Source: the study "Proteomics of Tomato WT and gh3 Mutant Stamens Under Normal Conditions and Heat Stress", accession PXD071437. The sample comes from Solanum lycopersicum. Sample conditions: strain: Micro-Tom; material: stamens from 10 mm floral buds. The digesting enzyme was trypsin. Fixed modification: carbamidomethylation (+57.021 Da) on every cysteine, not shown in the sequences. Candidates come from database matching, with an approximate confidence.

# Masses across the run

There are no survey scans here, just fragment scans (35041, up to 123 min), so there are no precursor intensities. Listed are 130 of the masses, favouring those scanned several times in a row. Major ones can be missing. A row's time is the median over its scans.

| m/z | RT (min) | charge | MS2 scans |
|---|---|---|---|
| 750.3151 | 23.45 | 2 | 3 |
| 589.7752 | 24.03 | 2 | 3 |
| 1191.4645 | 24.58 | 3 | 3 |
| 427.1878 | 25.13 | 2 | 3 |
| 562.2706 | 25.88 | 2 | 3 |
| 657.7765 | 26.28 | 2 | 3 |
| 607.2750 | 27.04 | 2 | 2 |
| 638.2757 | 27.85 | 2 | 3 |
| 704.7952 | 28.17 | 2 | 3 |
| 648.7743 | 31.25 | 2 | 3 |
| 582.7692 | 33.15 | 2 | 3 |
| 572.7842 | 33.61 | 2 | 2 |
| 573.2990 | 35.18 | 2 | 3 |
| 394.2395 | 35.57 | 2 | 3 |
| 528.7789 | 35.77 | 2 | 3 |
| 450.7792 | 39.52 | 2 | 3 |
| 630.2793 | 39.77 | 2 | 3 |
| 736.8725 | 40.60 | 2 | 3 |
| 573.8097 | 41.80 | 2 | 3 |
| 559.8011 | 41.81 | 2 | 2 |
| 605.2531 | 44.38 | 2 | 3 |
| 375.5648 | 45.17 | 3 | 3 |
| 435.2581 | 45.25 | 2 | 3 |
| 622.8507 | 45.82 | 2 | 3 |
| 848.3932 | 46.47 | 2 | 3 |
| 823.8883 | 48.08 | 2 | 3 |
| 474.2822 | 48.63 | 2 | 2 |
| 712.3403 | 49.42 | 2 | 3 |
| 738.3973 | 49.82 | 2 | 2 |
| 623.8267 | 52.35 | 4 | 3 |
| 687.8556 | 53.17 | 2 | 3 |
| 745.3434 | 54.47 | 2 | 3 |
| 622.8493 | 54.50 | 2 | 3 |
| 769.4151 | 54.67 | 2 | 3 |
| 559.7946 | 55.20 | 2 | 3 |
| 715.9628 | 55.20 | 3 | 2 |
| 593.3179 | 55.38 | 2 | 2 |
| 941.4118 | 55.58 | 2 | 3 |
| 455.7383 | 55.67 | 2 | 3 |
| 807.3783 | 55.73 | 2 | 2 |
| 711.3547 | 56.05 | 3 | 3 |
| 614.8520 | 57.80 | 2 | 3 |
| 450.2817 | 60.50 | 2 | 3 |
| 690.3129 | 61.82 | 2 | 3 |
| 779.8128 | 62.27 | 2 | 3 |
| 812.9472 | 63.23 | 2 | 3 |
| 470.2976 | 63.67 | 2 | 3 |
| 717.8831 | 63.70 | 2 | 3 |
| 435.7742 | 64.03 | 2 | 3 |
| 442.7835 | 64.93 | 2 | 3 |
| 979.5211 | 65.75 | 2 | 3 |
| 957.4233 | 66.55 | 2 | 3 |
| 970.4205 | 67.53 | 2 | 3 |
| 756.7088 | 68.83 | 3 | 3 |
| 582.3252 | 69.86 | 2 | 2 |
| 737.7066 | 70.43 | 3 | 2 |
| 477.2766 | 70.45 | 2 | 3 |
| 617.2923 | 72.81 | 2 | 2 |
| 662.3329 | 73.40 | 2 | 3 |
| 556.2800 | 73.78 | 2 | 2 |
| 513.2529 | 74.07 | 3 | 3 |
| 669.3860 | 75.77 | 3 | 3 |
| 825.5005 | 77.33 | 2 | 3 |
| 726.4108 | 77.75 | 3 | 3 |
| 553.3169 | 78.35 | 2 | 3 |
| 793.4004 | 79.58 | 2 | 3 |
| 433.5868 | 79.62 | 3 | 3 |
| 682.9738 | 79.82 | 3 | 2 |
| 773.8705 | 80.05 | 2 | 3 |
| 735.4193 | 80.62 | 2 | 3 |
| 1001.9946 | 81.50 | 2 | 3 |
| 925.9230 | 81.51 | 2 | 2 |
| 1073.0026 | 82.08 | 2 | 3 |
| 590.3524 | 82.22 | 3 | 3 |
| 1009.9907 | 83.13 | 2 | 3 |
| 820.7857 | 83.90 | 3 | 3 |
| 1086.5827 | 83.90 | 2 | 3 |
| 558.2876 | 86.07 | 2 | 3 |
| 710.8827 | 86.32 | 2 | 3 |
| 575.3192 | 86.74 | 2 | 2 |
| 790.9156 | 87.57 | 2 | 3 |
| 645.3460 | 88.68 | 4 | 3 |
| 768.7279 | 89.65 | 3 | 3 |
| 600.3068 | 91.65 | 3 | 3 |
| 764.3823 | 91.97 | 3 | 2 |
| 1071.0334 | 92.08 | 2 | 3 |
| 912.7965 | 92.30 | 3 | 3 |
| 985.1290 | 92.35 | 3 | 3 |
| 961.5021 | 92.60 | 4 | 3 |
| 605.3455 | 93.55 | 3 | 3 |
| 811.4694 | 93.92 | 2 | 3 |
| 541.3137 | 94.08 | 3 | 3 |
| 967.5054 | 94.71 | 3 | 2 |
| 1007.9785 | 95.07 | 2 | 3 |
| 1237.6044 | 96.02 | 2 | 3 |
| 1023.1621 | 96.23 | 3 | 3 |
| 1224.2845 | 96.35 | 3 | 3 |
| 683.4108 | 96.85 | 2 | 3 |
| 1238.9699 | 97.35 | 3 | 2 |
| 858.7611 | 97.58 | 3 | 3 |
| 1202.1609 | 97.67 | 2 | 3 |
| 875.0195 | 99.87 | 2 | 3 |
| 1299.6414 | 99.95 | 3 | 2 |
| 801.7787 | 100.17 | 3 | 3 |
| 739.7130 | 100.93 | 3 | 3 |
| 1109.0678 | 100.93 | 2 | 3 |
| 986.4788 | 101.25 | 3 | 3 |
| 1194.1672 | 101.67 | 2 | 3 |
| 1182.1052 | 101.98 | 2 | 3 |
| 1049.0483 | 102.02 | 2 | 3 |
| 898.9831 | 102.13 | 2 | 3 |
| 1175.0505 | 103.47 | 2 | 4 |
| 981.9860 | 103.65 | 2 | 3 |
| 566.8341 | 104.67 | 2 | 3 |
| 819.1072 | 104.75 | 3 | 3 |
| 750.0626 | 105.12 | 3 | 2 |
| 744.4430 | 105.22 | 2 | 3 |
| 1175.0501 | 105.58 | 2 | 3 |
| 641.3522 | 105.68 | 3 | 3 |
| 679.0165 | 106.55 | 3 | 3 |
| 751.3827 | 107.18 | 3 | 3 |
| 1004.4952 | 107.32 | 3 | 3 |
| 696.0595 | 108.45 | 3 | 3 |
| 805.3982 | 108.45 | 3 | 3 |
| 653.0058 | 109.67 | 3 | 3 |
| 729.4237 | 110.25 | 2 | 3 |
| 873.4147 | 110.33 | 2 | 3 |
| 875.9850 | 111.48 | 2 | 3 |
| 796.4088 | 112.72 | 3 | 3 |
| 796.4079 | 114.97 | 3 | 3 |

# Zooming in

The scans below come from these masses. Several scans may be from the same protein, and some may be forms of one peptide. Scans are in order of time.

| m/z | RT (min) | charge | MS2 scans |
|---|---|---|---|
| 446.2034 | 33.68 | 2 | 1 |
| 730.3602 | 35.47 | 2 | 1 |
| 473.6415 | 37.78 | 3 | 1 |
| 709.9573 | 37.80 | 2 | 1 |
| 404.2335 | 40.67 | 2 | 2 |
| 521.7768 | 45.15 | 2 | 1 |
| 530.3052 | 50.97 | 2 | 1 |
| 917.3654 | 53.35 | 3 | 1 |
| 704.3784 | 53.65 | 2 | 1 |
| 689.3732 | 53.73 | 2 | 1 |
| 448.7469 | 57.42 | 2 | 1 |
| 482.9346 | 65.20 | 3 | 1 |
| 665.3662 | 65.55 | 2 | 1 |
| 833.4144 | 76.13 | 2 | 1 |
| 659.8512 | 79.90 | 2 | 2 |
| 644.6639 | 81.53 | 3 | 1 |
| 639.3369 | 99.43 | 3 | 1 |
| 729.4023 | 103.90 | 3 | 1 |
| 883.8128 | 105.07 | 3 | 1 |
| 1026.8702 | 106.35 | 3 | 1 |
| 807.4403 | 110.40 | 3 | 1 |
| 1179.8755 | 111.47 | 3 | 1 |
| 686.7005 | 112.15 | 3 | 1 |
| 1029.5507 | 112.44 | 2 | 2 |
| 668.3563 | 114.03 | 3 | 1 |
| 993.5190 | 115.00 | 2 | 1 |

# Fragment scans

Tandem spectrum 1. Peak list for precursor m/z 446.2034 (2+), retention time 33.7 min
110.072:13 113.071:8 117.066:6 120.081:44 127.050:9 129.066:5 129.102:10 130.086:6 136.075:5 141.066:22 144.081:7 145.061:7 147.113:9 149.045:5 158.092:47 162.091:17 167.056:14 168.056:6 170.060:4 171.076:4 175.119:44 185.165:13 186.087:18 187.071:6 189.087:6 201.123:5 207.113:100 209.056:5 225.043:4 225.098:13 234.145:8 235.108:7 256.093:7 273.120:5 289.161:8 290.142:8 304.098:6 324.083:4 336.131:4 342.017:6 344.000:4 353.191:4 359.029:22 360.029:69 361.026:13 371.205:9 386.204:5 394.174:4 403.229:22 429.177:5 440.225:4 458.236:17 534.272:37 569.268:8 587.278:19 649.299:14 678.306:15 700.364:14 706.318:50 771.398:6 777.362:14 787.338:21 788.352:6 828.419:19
Peak annotations: {"175.119": "y1", "290.142": "y2", "403.229": "y3", "534.272": "y4", "649.299": "y5", "706.318": "y6", "777.362": "y7", "186.087": "b2", "273.120": "y2-NH3", "386.204": "y3-NH3", "225.098": "b3-H2O", "158.092": "a2", "304.098": "internal-GDM"}
Candidate: NAGDMLDR (confident)
Protein: ATP synthase subunit gamma, mitochondrial (A0A3Q7FRU0)

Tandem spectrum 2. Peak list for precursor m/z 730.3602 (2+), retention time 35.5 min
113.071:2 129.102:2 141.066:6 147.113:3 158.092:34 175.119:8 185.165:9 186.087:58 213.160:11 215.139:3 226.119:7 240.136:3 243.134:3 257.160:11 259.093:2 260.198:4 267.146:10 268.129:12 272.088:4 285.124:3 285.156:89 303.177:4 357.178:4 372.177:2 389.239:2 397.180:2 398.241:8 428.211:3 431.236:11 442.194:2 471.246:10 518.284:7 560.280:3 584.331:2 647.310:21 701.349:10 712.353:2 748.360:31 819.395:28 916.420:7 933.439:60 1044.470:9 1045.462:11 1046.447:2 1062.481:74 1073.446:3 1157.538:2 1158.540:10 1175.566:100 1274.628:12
Peak annotations: {"175.119": "y1", "303.177": "y3", "431.236": "y4", "560.280": "y5", "647.310": "y6", "748.360": "y7", "819.395": "y8", "933.439": "y9", "1062.481": "y10", "1175.566": "y11", "1274.628": "y12", "186.087": "b2", "285.156": "b3", "398.241": "b4", "1157.538": "b11", "916.420": "y9-NH3", "1044.470": "y10-H2O", "1045.462": "y10-NH3", "1158.540": "y11-NH3", "267.146": "b3-H2O", "268.129": "b3-NH3", "158.092": "a2", "257.160": "a3", "185.165": "internal-VL-CO", "213.160": "internal-VL", "215.139": "internal-LE-CO", "243.134": "internal-LE", "357.178": "internal-LEN", "428.211": "internal-LENA"}
Candidate: NAVLENATSEQGAR (confident)
Protein: ATP synthase subunit gamma, mitochondrial (A0A3Q7FRU0)

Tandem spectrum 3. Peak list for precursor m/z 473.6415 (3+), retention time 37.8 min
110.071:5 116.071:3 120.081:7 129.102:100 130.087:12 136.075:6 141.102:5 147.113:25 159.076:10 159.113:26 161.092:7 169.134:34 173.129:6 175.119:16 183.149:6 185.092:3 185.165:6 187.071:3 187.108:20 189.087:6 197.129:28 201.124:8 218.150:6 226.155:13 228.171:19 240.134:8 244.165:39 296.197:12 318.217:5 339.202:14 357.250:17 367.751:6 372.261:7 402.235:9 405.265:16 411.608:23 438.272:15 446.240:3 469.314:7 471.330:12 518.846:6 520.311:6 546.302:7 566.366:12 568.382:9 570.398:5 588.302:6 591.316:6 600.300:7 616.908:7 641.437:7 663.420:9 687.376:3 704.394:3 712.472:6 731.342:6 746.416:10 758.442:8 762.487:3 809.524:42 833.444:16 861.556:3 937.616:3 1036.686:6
Peak annotations: {"147.113": "y1", "244.165": "y2", "372.261": "y3", "471.330": "y4", "570.398": "y5", "641.437": "y6", "712.472": "y7", "809.524": "y8", "405.265": "y8++", "937.616": "y9", "469.314": "y9++", "1036.686": "y10", "518.846": "y10++", "568.382": "y11++", "616.908": "y12++", "411.608": "y12+++", "187.108": "b2", "129.102": "y1-H2O", "130.087": "y1-NH3", "226.155": "y2-H2O", "159.113": "a2", "240.134": "internal-PAA", "296.197": "internal-PVV", "339.202": "internal-PAAV", "438.272": "internal-PAAVV", "566.366": "internal-PAAVVK"}
Candidate: VSPVVKPAAVVKPK (confident)
Protein: H15 domain-containing protein (LOC101245495, A0A3Q7I852)

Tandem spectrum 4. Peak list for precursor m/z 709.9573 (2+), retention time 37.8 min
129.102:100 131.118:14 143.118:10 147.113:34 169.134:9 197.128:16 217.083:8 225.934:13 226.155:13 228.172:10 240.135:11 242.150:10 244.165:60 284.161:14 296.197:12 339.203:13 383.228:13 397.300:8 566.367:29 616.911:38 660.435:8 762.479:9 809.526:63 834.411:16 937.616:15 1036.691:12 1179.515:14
Same neutral mass as scan 3, in a different charge state and at about the same time. Shared peaks include scan 3's y1, y2, y8, y9, y10 and y12++.
Peak annotations: {"147.113": "y1", "244.165": "y2", "809.526": "y8", "937.616": "y9", "1036.691": "y10", "616.911": "y12++", "660.435": "y13++", "284.161": "b3", "383.228": "b4", "129.102": "y1-H2O", "226.155": "y2-H2O", "169.134": "internal-PV-CO", "197.128": "internal-PV", "228.172": "internal-VK", "240.135": "internal-PAA", "242.150": "internal-AAV", "296.197": "internal-PVV", "339.203": "internal-PAAV", "566.367": "internal-PAAVVK"}
Candidate: VSPVVKPAAVVKPK (confident)
Protein: H15 domain-containing protein (LOC101245495, A0A3Q7I852)

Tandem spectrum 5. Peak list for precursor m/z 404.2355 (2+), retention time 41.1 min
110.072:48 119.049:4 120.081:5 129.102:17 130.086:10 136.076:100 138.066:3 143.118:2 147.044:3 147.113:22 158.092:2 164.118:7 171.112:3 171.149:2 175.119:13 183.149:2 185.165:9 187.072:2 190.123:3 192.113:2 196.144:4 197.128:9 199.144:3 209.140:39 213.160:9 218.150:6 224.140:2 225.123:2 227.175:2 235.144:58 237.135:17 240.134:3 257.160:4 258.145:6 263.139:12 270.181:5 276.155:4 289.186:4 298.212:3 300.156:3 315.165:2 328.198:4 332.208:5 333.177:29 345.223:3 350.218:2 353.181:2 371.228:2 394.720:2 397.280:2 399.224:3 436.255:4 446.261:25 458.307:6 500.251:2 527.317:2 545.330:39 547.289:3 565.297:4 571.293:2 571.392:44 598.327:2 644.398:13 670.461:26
Peak annotations: {"147.113": "y1", "276.155": "y2", "333.177": "y3", "446.261": "y4", "545.330": "y5", "644.398": "y6", "263.139": "b2", "129.102": "y1-H2O", "130.086": "y1-NH3", "258.145": "y2-H2O", "315.165": "y3-H2O", "527.317": "y5-H2O", "235.144": "a2", "143.118": "internal-LG-CO", "171.112": "internal-LG", "171.149": "internal-VV-CO", "185.165": "internal-VL-CO", "187.072": "internal-GE", "199.144": "internal-VV", "213.160": "internal-VL", "270.181": "internal-VLG", "300.156": "internal-LGE", "399.224": "internal-VLGE", "136.076": "imm Y"}
Candidate: YVVLGEK (confident)
Protein: ATP synthase subunit gamma, mitochondrial (A0A3Q7FRU0)
Probably co-isolated: HVLLAVR, 2+, precursor 404.26. Ions: y1 175.119, b2 237.135, y3 345.223, b3 350.218, y4 458.307, y5 571.392, y6 670.461

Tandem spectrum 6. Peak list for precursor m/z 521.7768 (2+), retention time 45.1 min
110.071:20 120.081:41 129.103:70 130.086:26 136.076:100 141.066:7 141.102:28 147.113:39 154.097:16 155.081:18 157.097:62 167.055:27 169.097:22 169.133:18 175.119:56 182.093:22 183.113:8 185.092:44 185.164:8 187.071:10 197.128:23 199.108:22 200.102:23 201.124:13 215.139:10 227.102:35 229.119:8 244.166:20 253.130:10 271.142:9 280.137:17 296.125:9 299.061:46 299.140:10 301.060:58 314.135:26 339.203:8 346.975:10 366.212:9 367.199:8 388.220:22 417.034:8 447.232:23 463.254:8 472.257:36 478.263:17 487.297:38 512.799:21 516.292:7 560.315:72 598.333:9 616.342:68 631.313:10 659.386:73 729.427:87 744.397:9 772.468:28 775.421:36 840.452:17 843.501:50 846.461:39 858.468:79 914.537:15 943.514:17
Peak annotations: {"175.119": "y1", "487.297": "y4", "616.342": "y5", "729.427": "y6", "858.468": "y7", "478.263": "y8++", "185.092": "b2", "314.135": "b3", "598.333": "y5-H2O", "840.452": "y7-H2O", "296.125": "b3-H2O", "157.097": "a2"}
Candidate: SPELEAQLR (probable)
Protein: Uncharacterized protein (LOC101262458, A0A3Q7J4T7)
Probably co-isolated: QAALVLNASR, 2+, precursor 521.80. Ions: b2 200.102, b3 271.142, y4 447.232, y5 560.315, y6 659.386, y7 772.468, y8 843.501, y9 914.537

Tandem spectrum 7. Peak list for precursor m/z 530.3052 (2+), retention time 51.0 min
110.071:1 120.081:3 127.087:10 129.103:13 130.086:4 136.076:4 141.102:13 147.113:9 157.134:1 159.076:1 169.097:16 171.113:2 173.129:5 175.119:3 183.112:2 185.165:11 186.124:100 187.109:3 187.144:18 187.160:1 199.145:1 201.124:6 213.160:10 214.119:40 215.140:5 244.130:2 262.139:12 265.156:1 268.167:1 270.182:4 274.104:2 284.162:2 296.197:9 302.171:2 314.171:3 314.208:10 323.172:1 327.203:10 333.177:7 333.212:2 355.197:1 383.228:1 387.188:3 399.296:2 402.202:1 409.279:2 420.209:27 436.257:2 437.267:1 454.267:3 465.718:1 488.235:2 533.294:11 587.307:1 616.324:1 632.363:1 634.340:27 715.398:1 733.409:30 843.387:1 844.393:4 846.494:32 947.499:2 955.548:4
Peak annotations: {"147.113": "y1", "262.139": "y2", "333.177": "y3", "420.209": "y4", "533.294": "y5", "634.340": "y6", "733.409": "y7", "846.494": "y8", "214.119": "b2", "327.203": "b3", "129.103": "y1-H2O", "130.086": "y1-NH3", "244.130": "y2-H2O", "402.202": "y4-H2O", "715.398": "y7-H2O", "186.124": "a2", "159.076": "internal-SA", "173.129": "internal-VT-CO", "183.112": "internal-VT-H2O", "185.165": "internal-VI-CO", "187.144": "internal-TI-CO", "201.124": "internal-VT", "213.160": "internal-VI", "215.140": "internal-TI", "274.104": "internal-SAD", "284.162": "internal-TIS-H2O", "296.197": "internal-IVT-H2O", "302.171": "internal-TIS", "314.208": "internal-IVT", "387.188": "internal-ISAD"}
Candidate: NVIVTISADK (confident)
Protein: ATP synthase subunit gamma, mitochondrial (A0A3Q7FRU0)

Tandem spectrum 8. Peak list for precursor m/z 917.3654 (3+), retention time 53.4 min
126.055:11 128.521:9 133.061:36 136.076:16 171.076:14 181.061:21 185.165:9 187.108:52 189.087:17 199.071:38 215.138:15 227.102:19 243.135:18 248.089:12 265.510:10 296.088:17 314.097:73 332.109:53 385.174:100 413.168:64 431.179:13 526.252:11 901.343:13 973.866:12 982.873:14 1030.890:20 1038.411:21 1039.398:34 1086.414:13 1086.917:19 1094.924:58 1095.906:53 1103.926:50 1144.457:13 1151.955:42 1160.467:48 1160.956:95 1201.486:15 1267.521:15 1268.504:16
Peak annotations: no assignments
Candidate: not identified

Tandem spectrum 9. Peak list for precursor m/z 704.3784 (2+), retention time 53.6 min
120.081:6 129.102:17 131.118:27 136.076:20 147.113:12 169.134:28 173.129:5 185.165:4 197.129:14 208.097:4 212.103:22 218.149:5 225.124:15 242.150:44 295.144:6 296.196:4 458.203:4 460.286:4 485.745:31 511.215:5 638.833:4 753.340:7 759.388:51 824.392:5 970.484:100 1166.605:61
Peak annotations: {"147.113": "y1", "218.149": "y2", "759.388": "y7", "970.484": "y9", "485.745": "y9++", "1166.605": "y11", "242.150": "b2", "129.102": "y1-H2O", "638.833": "y12-H2O++", "225.124": "b2-NH3", "169.134": "internal-PV-CO", "197.129": "internal-PV", "212.103": "internal-PN", "511.215": "internal-PNPSD"}
Candidate: IQPVPNPSDIEAK (probable)
Protein: Uncharacterized protein (LOC101262458, A0A3Q7J4T7)

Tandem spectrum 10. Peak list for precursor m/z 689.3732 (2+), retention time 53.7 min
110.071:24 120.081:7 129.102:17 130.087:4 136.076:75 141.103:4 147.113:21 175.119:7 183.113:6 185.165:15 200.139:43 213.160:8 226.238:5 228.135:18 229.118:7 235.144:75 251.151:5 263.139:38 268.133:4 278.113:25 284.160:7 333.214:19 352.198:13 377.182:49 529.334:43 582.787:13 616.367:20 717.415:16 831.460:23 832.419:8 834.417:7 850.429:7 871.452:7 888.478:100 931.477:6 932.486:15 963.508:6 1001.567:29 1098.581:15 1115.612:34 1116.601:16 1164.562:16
Peak annotations: {"147.113": "y1", "333.214": "y3", "529.334": "y5", "616.367": "y6", "717.415": "y7", "831.460": "y8", "888.478": "y9", "1001.567": "y10", "1115.612": "y11", "263.139": "b2", "377.182": "b3", "129.102": "y1-H2O", "130.087": "y1-NH3", "871.452": "y9-NH3", "1098.581": "y11-NH3", "235.144": "a2", "200.139": "internal-NL-CO", "228.135": "internal-NL", "278.113": "internal-YN", "284.160": "internal-SPV", "136.076": "imm Y"}
Candidate: VYNLGNTSPVSVK (confident)
Protein: UDP-glucuronate 4-epimerase (A0A3Q7I8J3)

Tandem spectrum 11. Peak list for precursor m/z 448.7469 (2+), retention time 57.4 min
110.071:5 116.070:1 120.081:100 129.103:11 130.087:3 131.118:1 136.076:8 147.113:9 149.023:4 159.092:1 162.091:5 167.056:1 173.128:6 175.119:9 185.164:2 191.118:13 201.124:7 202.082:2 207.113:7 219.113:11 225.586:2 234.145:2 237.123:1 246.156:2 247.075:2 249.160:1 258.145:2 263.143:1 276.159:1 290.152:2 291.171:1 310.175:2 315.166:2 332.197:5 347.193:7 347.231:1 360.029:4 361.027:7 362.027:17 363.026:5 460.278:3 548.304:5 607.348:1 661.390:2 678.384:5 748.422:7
Peak annotations: {"147.113": "y1", "276.159": "y2", "347.193": "y3", "460.278": "y4", "607.348": "y5", "678.384": "y6", "219.113": "b2", "290.152": "b3", "129.103": "y1-H2O", "130.087": "y1-NH3", "258.145": "y2-H2O", "191.118": "a2", "332.197": "internal-AFI", "120.081": "imm F"}
Candidate: FAAFIAEK (confident)
Protein: ToMV resistance protein Tm-1(GCR237) (Tm-1, A7M6E7)

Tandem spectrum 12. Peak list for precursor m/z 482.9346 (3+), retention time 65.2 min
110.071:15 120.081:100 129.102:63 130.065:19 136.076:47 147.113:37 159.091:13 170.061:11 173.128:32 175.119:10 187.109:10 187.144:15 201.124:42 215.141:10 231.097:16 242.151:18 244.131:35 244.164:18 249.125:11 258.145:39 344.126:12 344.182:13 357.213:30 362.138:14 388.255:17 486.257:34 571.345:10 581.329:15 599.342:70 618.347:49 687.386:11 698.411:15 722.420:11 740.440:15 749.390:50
Peak annotations: {"147.113": "y1", "388.255": "y3", "618.347": "y5", "749.390": "y6", "244.131": "b2", "357.213": "b3", "486.257": "b4", "599.342": "b5", "698.411": "b6", "129.102": "y1-H2O", "258.145": "y2-NH3", "581.329": "b5-H2O", "571.345": "a5", "231.097": "internal-TE", "242.151": "internal-LQ", "344.126": "internal-MTE-H2O", "344.182": "internal-TEL", "362.138": "internal-MTE"}
Candidate: KDIELVMTELQK (confident)
Protein: ATP synthase subunit gamma, mitochondrial (A0A3Q7FRU0)

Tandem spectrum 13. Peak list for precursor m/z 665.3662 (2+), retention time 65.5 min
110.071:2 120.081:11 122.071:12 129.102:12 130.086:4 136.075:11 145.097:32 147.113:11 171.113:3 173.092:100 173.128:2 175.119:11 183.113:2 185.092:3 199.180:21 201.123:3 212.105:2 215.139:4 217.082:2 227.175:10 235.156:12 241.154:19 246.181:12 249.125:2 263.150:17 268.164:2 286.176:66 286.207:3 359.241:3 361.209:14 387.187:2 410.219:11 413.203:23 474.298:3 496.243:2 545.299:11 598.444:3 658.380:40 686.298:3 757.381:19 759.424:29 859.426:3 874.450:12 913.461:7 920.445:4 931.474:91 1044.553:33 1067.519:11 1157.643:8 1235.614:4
Peak annotations: {"147.113": "y1", "246.181": "y2", "361.209": "y3", "474.298": "y4", "658.380": "y6", "759.424": "y7", "874.450": "y8", "931.474": "y9", "1044.553": "y10", "1157.643": "y11", "173.092": "b2", "286.176": "b3", "129.102": "y1-H2O", "130.086": "y1-NH3", "913.461": "y9-H2O", "268.164": "b3-H2O", "145.097": "a2", "171.113": "internal-LG", "173.128": "internal-SI-CO", "183.113": "internal-SI-H2O", "185.092": "internal-PS", "199.180": "internal-LL-CO", "201.123": "internal-SI", "217.082": "internal-DT", "227.175": "internal-LL", "387.187": "internal-LGDT", "413.203": "internal-PSID"}
Candidate: TALLGDTPSIDVK (confident)
Protein: ATP synthase subunit gamma, mitochondrial (A0A3Q7FRU0)

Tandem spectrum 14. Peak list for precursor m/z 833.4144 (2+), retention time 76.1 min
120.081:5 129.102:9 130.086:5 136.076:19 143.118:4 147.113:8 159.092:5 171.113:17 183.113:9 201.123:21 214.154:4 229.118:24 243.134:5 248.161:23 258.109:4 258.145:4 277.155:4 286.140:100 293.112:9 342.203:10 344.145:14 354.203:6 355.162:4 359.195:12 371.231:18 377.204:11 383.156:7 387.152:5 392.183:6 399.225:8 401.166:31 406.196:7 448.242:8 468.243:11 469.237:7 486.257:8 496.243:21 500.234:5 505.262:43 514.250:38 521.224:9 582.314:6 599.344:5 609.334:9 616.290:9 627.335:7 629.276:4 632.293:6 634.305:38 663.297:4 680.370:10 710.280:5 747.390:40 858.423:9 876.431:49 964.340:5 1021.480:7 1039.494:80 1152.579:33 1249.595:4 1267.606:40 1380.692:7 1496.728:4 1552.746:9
Peak annotations: {"147.113": "y1", "248.161": "y2", "377.204": "y3", "448.242": "y4", "505.262": "y5", "634.305": "y6", "747.390": "y7", "876.431": "y8", "1039.494": "y9", "1152.579": "y10", "1267.606": "y11", "1380.692": "y12", "1552.746": "y14", "171.113": "b2", "286.140": "b3", "399.225": "b4", "514.250": "b5", "627.335": "b6", "129.102": "y1-H2O", "130.086": "y1-NH3", "359.195": "y3-H2O", "616.290": "y6-H2O", "858.423": "y8-H2O", "1021.480": "y9-H2O", "1249.595": "y11-H2O", "496.243": "b5-H2O", "143.118": "a2", "258.145": "a3", "371.231": "a4", "486.257": "a5", "599.344": "a6", "201.123": "internal-DL-CO", "229.118": "internal-DL", "243.134": "internal-EI", "258.109": "internal-EGA", "277.155": "internal-LY", "293.112": "internal-YE", "342.203": "internal-LDL", "344.145": "internal-DLD", "387.152": "internal-EGAE", "392.183": "internal-DLY", "401.166": "internal-GDLD", "406.196": "internal-LYE", "521.224": "internal-DLYE", "136.076": "imm Y"}
Candidate: LGDLDLYEIEGAETK (confident)
Protein: ATP synthase subunit gamma, mitochondrial (A0A3Q7FRU0)

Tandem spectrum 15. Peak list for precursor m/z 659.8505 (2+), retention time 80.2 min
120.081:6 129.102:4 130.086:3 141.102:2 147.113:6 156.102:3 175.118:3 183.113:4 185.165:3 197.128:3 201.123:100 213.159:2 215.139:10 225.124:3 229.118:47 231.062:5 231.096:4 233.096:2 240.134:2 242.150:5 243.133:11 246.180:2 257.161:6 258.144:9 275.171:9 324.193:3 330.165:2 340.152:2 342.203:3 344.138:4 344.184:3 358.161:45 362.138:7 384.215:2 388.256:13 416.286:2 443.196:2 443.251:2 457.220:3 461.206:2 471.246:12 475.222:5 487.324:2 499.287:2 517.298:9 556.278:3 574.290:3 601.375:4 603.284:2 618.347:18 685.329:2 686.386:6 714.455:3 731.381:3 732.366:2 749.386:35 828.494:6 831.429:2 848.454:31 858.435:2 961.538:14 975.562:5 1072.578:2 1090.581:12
Relative to scan 12, the neutral mass is about 128.10 Da lighter. Shared peaks include that scan's y1, y3, y5 and y6. Shifted by that mass: that scan's b3 to 229.118 (b2 here), b4 to 358.161 (b3 here), b5 to 471.246 (b4 here).
Peak annotations: {"147.113": "y1", "275.171": "y2", "388.256": "y3", "517.298": "y4", "618.347": "y5", "749.386": "y6", "848.454": "y7", "961.538": "y8", "1090.581": "y9", "229.118": "b2", "358.161": "b3", "471.246": "b4", "129.102": "y1-H2O", "130.086": "y1-NH3", "257.161": "y2-H2O", "258.144": "y2-NH3", "499.287": "y4-H2O", "731.381": "y6-H2O", "732.366": "y6-NH3", "831.429": "y7-NH3", "1072.578": "y9-H2O", "340.152": "b3-H2O", "201.123": "a2", "330.165": "a3", "443.251": "a4", "185.165": "internal-LV-CO", "213.159": "internal-LV", "215.139": "internal-IE-CO", "225.124": "internal-IE-H2O", "231.096": "internal-TE", "233.096": "internal-MT", "242.150": "internal-LQ", "243.133": "internal-IE", "324.193": "internal-ELV-H2O", "342.203": "internal-ELV", "344.184": "internal-TEL", "362.138": "internal-MTE", "461.206": "internal-VMTE", "475.222": "internal-MTEL"}
Candidate: DIELVMTELQK (confident)
Protein: ATP synthase subunit gamma, mitochondrial (A0A3Q7FRU0)

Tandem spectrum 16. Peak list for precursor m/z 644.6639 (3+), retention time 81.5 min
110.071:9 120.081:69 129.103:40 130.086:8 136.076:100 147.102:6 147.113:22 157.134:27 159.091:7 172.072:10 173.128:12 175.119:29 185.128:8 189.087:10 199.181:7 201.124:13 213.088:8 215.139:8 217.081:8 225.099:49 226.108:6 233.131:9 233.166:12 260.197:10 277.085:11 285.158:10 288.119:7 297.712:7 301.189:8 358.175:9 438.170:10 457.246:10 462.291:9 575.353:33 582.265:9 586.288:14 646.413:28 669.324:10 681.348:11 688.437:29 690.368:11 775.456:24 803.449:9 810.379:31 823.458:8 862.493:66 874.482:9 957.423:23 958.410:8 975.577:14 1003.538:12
Peak annotations: {"147.113": "y1", "260.197": "y2", "462.291": "y4", "646.413": "y6", "775.456": "y7", "862.493": "y8", "975.577": "y9", "225.099": "b2", "582.265": "b5", "810.379": "b7", "957.423": "b8", "129.103": "y1-H2O", "130.086": "y1-NH3", "157.134": "internal-AI-CO", "173.128": "internal-IS-CO", "185.128": "internal-AI", "189.087": "internal-SE-CO", "201.124": "internal-IS", "215.139": "internal-IT", "217.081": "internal-SE", "277.085": "internal-EM[+15.9949]", "288.119": "internal-SEA", "358.175": "internal-PPY", "457.246": "internal-PPYV", "586.288": "internal-PPYVE", "110.071": "imm H", "136.076": "imm Y"}
Candidate: SHPPYVEM[+15.9949]ISEAITTLK (confident)
Protein: H15 domain-containing protein (LOC101245495, A0A3Q7I852)

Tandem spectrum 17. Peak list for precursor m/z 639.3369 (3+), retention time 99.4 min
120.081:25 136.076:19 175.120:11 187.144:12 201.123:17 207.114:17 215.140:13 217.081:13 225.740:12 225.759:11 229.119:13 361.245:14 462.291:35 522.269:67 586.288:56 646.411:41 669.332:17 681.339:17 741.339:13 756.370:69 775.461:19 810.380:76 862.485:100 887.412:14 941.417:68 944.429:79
Relative to scan 16, the neutral mass is about 15.98 Da lighter. Recurring here: that scan's b7, y4, y6, y7 and y8.
Peak annotations: {"361.245": "y3", "462.291": "y4", "646.411": "y6", "775.461": "y7", "862.485": "y8", "681.339": "b6", "810.380": "b7", "941.417": "b8", "187.144": "internal-IT-CO", "201.123": "internal-IS", "215.140": "internal-IT", "217.081": "internal-SE", "229.119": "internal-VE", "586.288": "internal-PPYVE", "136.076": "imm Y"}
Candidate: SHPPYVEMISEAITTLK (probable)
Protein: H15 domain-containing protein (LOC101245495, A0A3Q7I852)

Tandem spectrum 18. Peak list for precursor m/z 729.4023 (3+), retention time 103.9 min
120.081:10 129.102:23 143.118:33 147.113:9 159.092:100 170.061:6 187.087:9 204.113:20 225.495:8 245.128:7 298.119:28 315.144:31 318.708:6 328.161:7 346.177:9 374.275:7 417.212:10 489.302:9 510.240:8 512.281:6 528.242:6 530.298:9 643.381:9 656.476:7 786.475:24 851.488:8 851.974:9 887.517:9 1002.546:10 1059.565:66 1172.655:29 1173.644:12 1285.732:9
Peak annotations: {"147.113": "y1", "374.275": "y3", "489.302": "y4", "786.475": "y7", "887.517": "y8", "1002.546": "y9", "1059.565": "y10", "1172.655": "y11", "1285.732": "y12", "643.381": "y12++", "851.488": "y16++", "129.102": "y1-H2O", "143.118": "a2", "245.128": "internal-PF", "315.144": "internal-WQ", "346.177": "internal-PFT", "417.212": "internal-PFTA", "530.298": "internal-PFTAL", "120.081": "imm F", "159.092": "imm W"}
Candidate: GLWQPFTALLGDTPSIDVKK (confident)
Protein: ATP synthase subunit gamma, mitochondrial (A0A3Q7FRU0)

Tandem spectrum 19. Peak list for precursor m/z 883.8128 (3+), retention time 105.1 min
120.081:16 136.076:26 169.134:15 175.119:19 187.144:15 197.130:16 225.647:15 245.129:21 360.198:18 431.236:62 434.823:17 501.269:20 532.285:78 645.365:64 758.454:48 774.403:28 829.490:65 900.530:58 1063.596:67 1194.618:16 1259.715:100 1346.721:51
Peak annotations: {"175.119": "y1", "360.198": "y3", "431.236": "y4", "532.285": "y5", "645.365": "y6", "758.454": "y7", "829.490": "y8", "900.530": "y9", "1063.596": "y10", "1259.715": "y12", "774.403": "b8", "169.134": "internal-PV-CO", "197.130": "internal-PV", "245.129": "internal-PF", "120.081": "imm F", "136.076": "imm Y"}
Candidate: TTLATTNAPFVSVSPVYAALLTAQGR (probable)
Protein: CAF17 C-terminal domain-containing protein (LOC101265463, A0A3Q7HVA4)

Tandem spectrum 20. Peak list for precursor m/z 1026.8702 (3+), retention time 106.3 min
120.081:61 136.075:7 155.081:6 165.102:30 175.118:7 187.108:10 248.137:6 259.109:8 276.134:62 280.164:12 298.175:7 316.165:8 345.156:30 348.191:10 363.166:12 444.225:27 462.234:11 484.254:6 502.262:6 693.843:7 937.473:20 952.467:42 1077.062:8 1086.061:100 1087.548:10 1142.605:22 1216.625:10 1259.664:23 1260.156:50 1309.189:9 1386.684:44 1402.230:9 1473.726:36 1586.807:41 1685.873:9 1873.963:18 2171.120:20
Peak annotations: {"348.191": "y4", "1386.684": "y13", "693.843": "y13++", "1473.726": "y14", "1586.807": "y15", "1685.873": "y16", "1873.963": "y18", "937.473": "y18++", "2171.120": "y21", "1086.061": "y21++", "1142.605": "y22++", "1259.664": "y24++", "1309.189": "y25++", "1402.230": "y27++", "276.134": "b2", "363.166": "b3", "462.234": "b4", "187.108": "y2-NH3", "1077.062": "y21-H2O++", "259.109": "b2-NH3", "345.156": "b3-H2O", "444.225": "b4-H2O", "248.137": "a2", "280.164": "internal-PTV-H2O", "298.175": "internal-PTV", "120.081": "imm F", "1260.156": "y24++ M+1"}
Candidate: FQSVVSFLPTVSTVLSPEVVEREAESGGK (probable)
Protein: ATP synthase subunit gamma, mitochondrial (A0A3Q7FRU0)

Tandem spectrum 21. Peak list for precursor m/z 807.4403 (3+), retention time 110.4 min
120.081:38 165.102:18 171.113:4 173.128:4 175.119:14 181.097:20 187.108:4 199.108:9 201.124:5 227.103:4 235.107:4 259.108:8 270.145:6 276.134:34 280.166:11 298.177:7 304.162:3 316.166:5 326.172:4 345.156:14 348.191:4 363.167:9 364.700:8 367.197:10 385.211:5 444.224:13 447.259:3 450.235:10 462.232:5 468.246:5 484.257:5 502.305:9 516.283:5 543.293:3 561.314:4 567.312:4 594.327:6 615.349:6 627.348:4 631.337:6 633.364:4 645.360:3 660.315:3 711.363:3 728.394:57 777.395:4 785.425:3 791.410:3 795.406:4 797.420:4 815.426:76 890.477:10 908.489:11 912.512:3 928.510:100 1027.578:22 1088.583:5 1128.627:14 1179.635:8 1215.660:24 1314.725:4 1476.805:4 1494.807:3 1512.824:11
Against scan 20, the neutral mass is about 658.29 Da lighter. Recurring here: that scan's b2, b3 and b4. Shifted by that mass, divided by the ion's charge: that scan's y13 to 728.394 (y6 here), y13++ to 364.700 (y6++ here), y14 to 815.426 (y7 here), y15 to 928.510 (y8 here), y16 to 1027.578 (y9 here).
Peak annotations: {"175.119": "y1", "304.162": "y2", "631.337": "y5", "728.394": "y6", "364.700": "y6++", "815.426": "y7", "928.510": "y8", "1027.578": "y9", "1128.627": "y10", "1215.660": "y11", "1314.725": "y12", "1512.824": "y14", "276.134": "b2", "363.167": "b3", "462.232": "b4", "795.406": "b7", "908.489": "b8", "711.363": "y6-NH3", "797.420": "y7-H2O", "1494.807": "y14-H2O", "259.108": "b2-NH3", "345.156": "b3-H2O", "444.224": "b4-H2O", "543.293": "b5-H2O", "777.395": "b7-H2O", "890.477": "b8-H2O", "1088.583": "b10-H2O", "171.113": "internal-PT-CO", "173.128": "internal-TV-CO", "181.097": "internal-PT-H2O", "187.108": "internal-SV", "199.108": "internal-PT", "201.124": "internal-TV", "227.103": "internal-PE", "235.107": "internal-SF", "280.166": "internal-PTV-H2O", "298.177": "internal-PTV", "326.172": "internal-PEV", "348.191": "internal-SFL", "385.211": "internal-PTVS", "447.259": "internal-VSFL", "120.081": "imm F"}
Candidate: FQSVVSFLPTVSTVLSPEVVER (confident)
Protein: ATP synthase subunit gamma, mitochondrial (A0A3Q7FRU0)

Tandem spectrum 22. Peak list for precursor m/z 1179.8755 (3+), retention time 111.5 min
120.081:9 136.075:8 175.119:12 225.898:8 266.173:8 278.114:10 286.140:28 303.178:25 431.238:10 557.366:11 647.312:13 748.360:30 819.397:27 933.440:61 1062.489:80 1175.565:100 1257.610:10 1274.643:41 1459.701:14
Against scan 2, the neutral mass is about 2077.90 Da heavier. The peaks in common include scan 2's y4, y6, y7, y8, y9, y10, y11 and y12.
Peak annotations: {"175.119": "y1", "303.178": "y3", "431.238": "y4", "647.312": "y6", "748.360": "y7", "819.397": "y8", "933.440": "y9", "1062.489": "y10", "1175.565": "y11", "1274.643": "y12", "286.140": "b3", "1257.610": "y12-NH3", "278.114": "internal-YN", "120.081": "imm F", "136.075": "imm Y"}
Candidate: GEVLQNLTEFQFSCMMYNAVLENATSEQGAR (probable)
Protein: ATP synthase subunit gamma, mitochondrial (A0A3Q7FRU0)

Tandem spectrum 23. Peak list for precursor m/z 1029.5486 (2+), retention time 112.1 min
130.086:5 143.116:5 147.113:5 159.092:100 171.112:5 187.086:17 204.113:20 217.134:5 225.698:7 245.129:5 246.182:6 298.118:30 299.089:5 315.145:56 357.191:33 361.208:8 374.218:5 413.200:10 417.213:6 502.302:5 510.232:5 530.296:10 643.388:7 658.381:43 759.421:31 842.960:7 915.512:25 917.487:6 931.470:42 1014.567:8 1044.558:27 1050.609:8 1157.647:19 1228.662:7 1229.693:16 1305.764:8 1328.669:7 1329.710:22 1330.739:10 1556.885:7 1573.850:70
Against scan 18, the neutral mass is about 128.10 Da lighter. The peaks in common include scan 18's y1. Shifted by that mass: that scan's y4 to 361.208 (y3 here), y7 to 658.381 (y6 here), y8 to 759.421 (y7 here), y10 to 931.470 (y9 here), y11 to 1044.558 (y10 here).
Peak annotations: {"147.113": "y1", "246.182": "y2", "361.208": "y3", "658.381": "y6", "759.421": "y7", "931.470": "y9", "1044.558": "y10", "1157.647": "y11", "1228.662": "y12", "1329.710": "y13", "1573.850": "y15", "171.112": "b2", "357.191": "b3", "130.086": "y1-NH3", "143.116": "a2", "217.134": "internal-PF-CO", "245.129": "internal-PF", "315.145": "internal-WQ", "413.200": "internal-PSID", "417.213": "internal-PFTA", "530.296": "internal-PFTAL", "159.092": "imm W"}
Candidate: GLWQPFTALLGDTPSIDVK (confident)
Protein: ATP synthase subunit gamma, mitochondrial (A0A3Q7FRU0)

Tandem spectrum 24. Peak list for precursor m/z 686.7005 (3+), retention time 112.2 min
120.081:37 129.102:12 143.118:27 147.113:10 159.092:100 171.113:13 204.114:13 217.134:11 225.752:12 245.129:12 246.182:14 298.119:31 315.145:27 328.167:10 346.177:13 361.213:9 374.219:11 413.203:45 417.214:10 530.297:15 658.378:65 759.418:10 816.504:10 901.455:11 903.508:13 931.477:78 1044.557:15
Same neutral mass as scan 23, at another charge and at about the same time. Shared peaks include that scan's b2, y1, y2, y3, y6, y7, y9 and y10.
Peak annotations: {"147.113": "y1", "246.182": "y2", "361.213": "y3", "658.378": "y6", "759.418": "y7", "931.477": "y9", "1044.557": "y10", "171.113": "b2", "901.455": "b8", "129.102": "y1-H2O", "143.118": "a2", "217.134": "internal-PF-CO", "245.129": "internal-PF", "315.145": "internal-WQ", "328.167": "internal-PFT-H2O", "346.177": "internal-PFT", "413.203": "internal-PSID", "417.214": "internal-PFTA", "530.297": "internal-PFTAL", "120.081": "imm F", "159.092": "imm W"}
Candidate: GLWQPFTALLGDTPSIDVK (confident)
Protein: ATP synthase subunit gamma, mitochondrial (A0A3Q7FRU0)

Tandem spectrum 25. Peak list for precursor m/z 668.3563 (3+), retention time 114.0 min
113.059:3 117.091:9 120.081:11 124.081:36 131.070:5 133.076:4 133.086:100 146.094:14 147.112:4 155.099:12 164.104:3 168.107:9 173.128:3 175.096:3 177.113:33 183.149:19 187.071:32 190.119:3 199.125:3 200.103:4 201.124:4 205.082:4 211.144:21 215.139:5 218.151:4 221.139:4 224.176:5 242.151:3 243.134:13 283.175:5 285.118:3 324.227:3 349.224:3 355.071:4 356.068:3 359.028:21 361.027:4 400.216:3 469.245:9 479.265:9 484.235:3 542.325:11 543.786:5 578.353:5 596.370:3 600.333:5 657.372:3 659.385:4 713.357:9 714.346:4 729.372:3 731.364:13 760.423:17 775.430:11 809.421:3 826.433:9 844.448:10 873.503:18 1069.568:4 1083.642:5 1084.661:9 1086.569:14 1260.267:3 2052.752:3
Peak annotations: {"205.082": "y2", "200.103": "b2", "400.216": "b4", "731.364": "b7", "844.448": "b8", "1086.569": "b10", "187.071": "y2-H2O", "484.235": "b5-NH3", "713.357": "b7-H2O", "826.433": "b8-H2O"}
Candidate: QASITTELIEIISGASALEG (probable)
Protein: ATP synthase subunit gamma, mitochondrial (A0A3Q7FRU0)

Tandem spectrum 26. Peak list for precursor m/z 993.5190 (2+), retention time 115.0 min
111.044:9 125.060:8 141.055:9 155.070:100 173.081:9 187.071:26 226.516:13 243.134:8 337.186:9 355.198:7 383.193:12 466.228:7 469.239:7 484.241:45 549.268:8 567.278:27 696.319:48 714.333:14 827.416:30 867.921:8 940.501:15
Against scan 25, this peptide measures about 17.02 Da lighter. Moved by the same mass: scan 25's b4 to 383.193, b7 to 714.333, b8 to 827.416.
Peak annotations: {"383.193": "b4", "484.241": "b5", "714.333": "b7", "827.416": "b8", "940.501": "b9", "187.071": "y2-H2O", "466.228": "b5-H2O", "567.278": "b6-H2O", "696.319": "b7-H2O", "355.198": "a4", "243.134": "internal-EL"}
Candidate: [-17.0265]-QASITTELIEIISGASALEG (probable)
Protein: ATP synthase subunit gamma, mitochondrial (A0A3Q7FRU0)

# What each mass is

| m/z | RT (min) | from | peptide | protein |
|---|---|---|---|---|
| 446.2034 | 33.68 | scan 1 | NAGDMLDR | ATP synthase subunit gamma, mitochondrial (A0A3Q7FRU0) |
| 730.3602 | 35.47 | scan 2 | NAVLENATSEQGAR | ATP synthase subunit gamma, mitochondrial (A0A3Q7FRU0) |
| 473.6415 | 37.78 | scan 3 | VSPVVKPAAVVKPK | H15 domain-containing protein (A0A3Q7I852) |
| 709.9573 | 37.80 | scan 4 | VSPVVKPAAVVKPK | H15 domain-containing protein (A0A3Q7I852) |
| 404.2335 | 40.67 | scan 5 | YVVLGEK | ATP synthase subunit gamma, mitochondrial (A0A3Q7FRU0) |
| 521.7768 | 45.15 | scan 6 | SPELEAQLR | Uncharacterized protein (A0A3Q7J4T7) |
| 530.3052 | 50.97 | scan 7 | NVIVTISADK | ATP synthase subunit gamma, mitochondrial (A0A3Q7FRU0) |
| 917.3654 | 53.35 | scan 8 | unknown | - |
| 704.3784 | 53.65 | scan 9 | IQPVPNPSDIEAK | Uncharacterized protein (A0A3Q7J4T7) |
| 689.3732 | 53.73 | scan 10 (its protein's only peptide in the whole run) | VYNLGNTSPVSVK | UDP-glucuronate 4-epimerase (A0A3Q7I8J3) (rests on one peptide) |
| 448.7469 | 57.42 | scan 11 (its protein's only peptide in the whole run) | FAAFIAEK | Tm-1 (rests on one peptide) |
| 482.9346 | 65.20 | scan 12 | KDIELVMTELQK | ATP synthase subunit gamma, mitochondrial (A0A3Q7FRU0) |
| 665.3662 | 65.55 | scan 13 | TALLGDTPSIDVK | ATP synthase subunit gamma, mitochondrial (A0A3Q7FRU0) |
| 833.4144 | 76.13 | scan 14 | LGDLDLYEIEGAETK | ATP synthase subunit gamma, mitochondrial (A0A3Q7FRU0) |
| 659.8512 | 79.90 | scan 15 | DIELVMTELQK | ATP synthase subunit gamma, mitochondrial (A0A3Q7FRU0) |
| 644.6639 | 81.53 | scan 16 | SHPPYVEM[+15.9949]ISEAITTLK | H15 domain-containing protein (A0A3Q7I852) |
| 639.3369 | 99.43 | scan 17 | SHPPYVEMISEAITTLK | H15 domain-containing protein (A0A3Q7I852) |
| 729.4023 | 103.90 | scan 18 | GLWQPFTALLGDTPSIDVKK | ATP synthase subunit gamma, mitochondrial (A0A3Q7FRU0) |
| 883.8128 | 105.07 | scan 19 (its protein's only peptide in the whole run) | TTLATTNAPFVSVSPVYAALLTAQGR | CAF17 C-terminal domain-containing protein (A0A3Q7HVA4) (rests on one peptide) |
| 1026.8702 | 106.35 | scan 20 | FQSVVSFLPTVSTVLSPEVVEREAESGGK | ATP synthase subunit gamma, mitochondrial (A0A3Q7FRU0) |
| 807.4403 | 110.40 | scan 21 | FQSVVSFLPTVSTVLSPEVVER | ATP synthase subunit gamma, mitochondrial (A0A3Q7FRU0) |
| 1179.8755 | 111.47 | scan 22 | GEVLQNLTEFQFSCMMYNAVLENATSEQGAR | ATP synthase subunit gamma, mitochondrial (A0A3Q7FRU0) |
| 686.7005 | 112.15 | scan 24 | GLWQPFTALLGDTPSIDVK | ATP synthase subunit gamma, mitochondrial (A0A3Q7FRU0) |
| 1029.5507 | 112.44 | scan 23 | GLWQPFTALLGDTPSIDVK | ATP synthase subunit gamma, mitochondrial (A0A3Q7FRU0) |
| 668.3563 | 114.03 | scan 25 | QASITTELIEIISGASALEG | ATP synthase subunit gamma, mitochondrial (A0A3Q7FRU0) |
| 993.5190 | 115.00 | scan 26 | [-17.0265]-QASITTELIEIISGASALEG | ATP synthase subunit gamma, mitochondrial (A0A3Q7FRU0) |

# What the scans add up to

- Scans 1, 2, 5, 7, 12, 13, 14, 15, 18, 20, 21, 22, 23, 24, 25 and 26: 14 peptides of ATP synthase subunit gamma, mitochondrial (A0A3Q7FRU0). These scans cover residues 86-115, 145-151, 162-173, 215-289, 299-306 and 316-335 of its 335 residues.
- Scans 3, 4, 16 and 17: 2 peptides of H15 domain-containing protein (LOC101245495, A0A3Q7I852). These scans cover residues 19-35 and 86-99 of its 192 residues.
- Scans 6 and 9: 2 peptides of Uncharacterized protein (LOC101262458, A0A3Q7J4T7). These scans cover residues 107-115 and 167-179 of its 183 residues.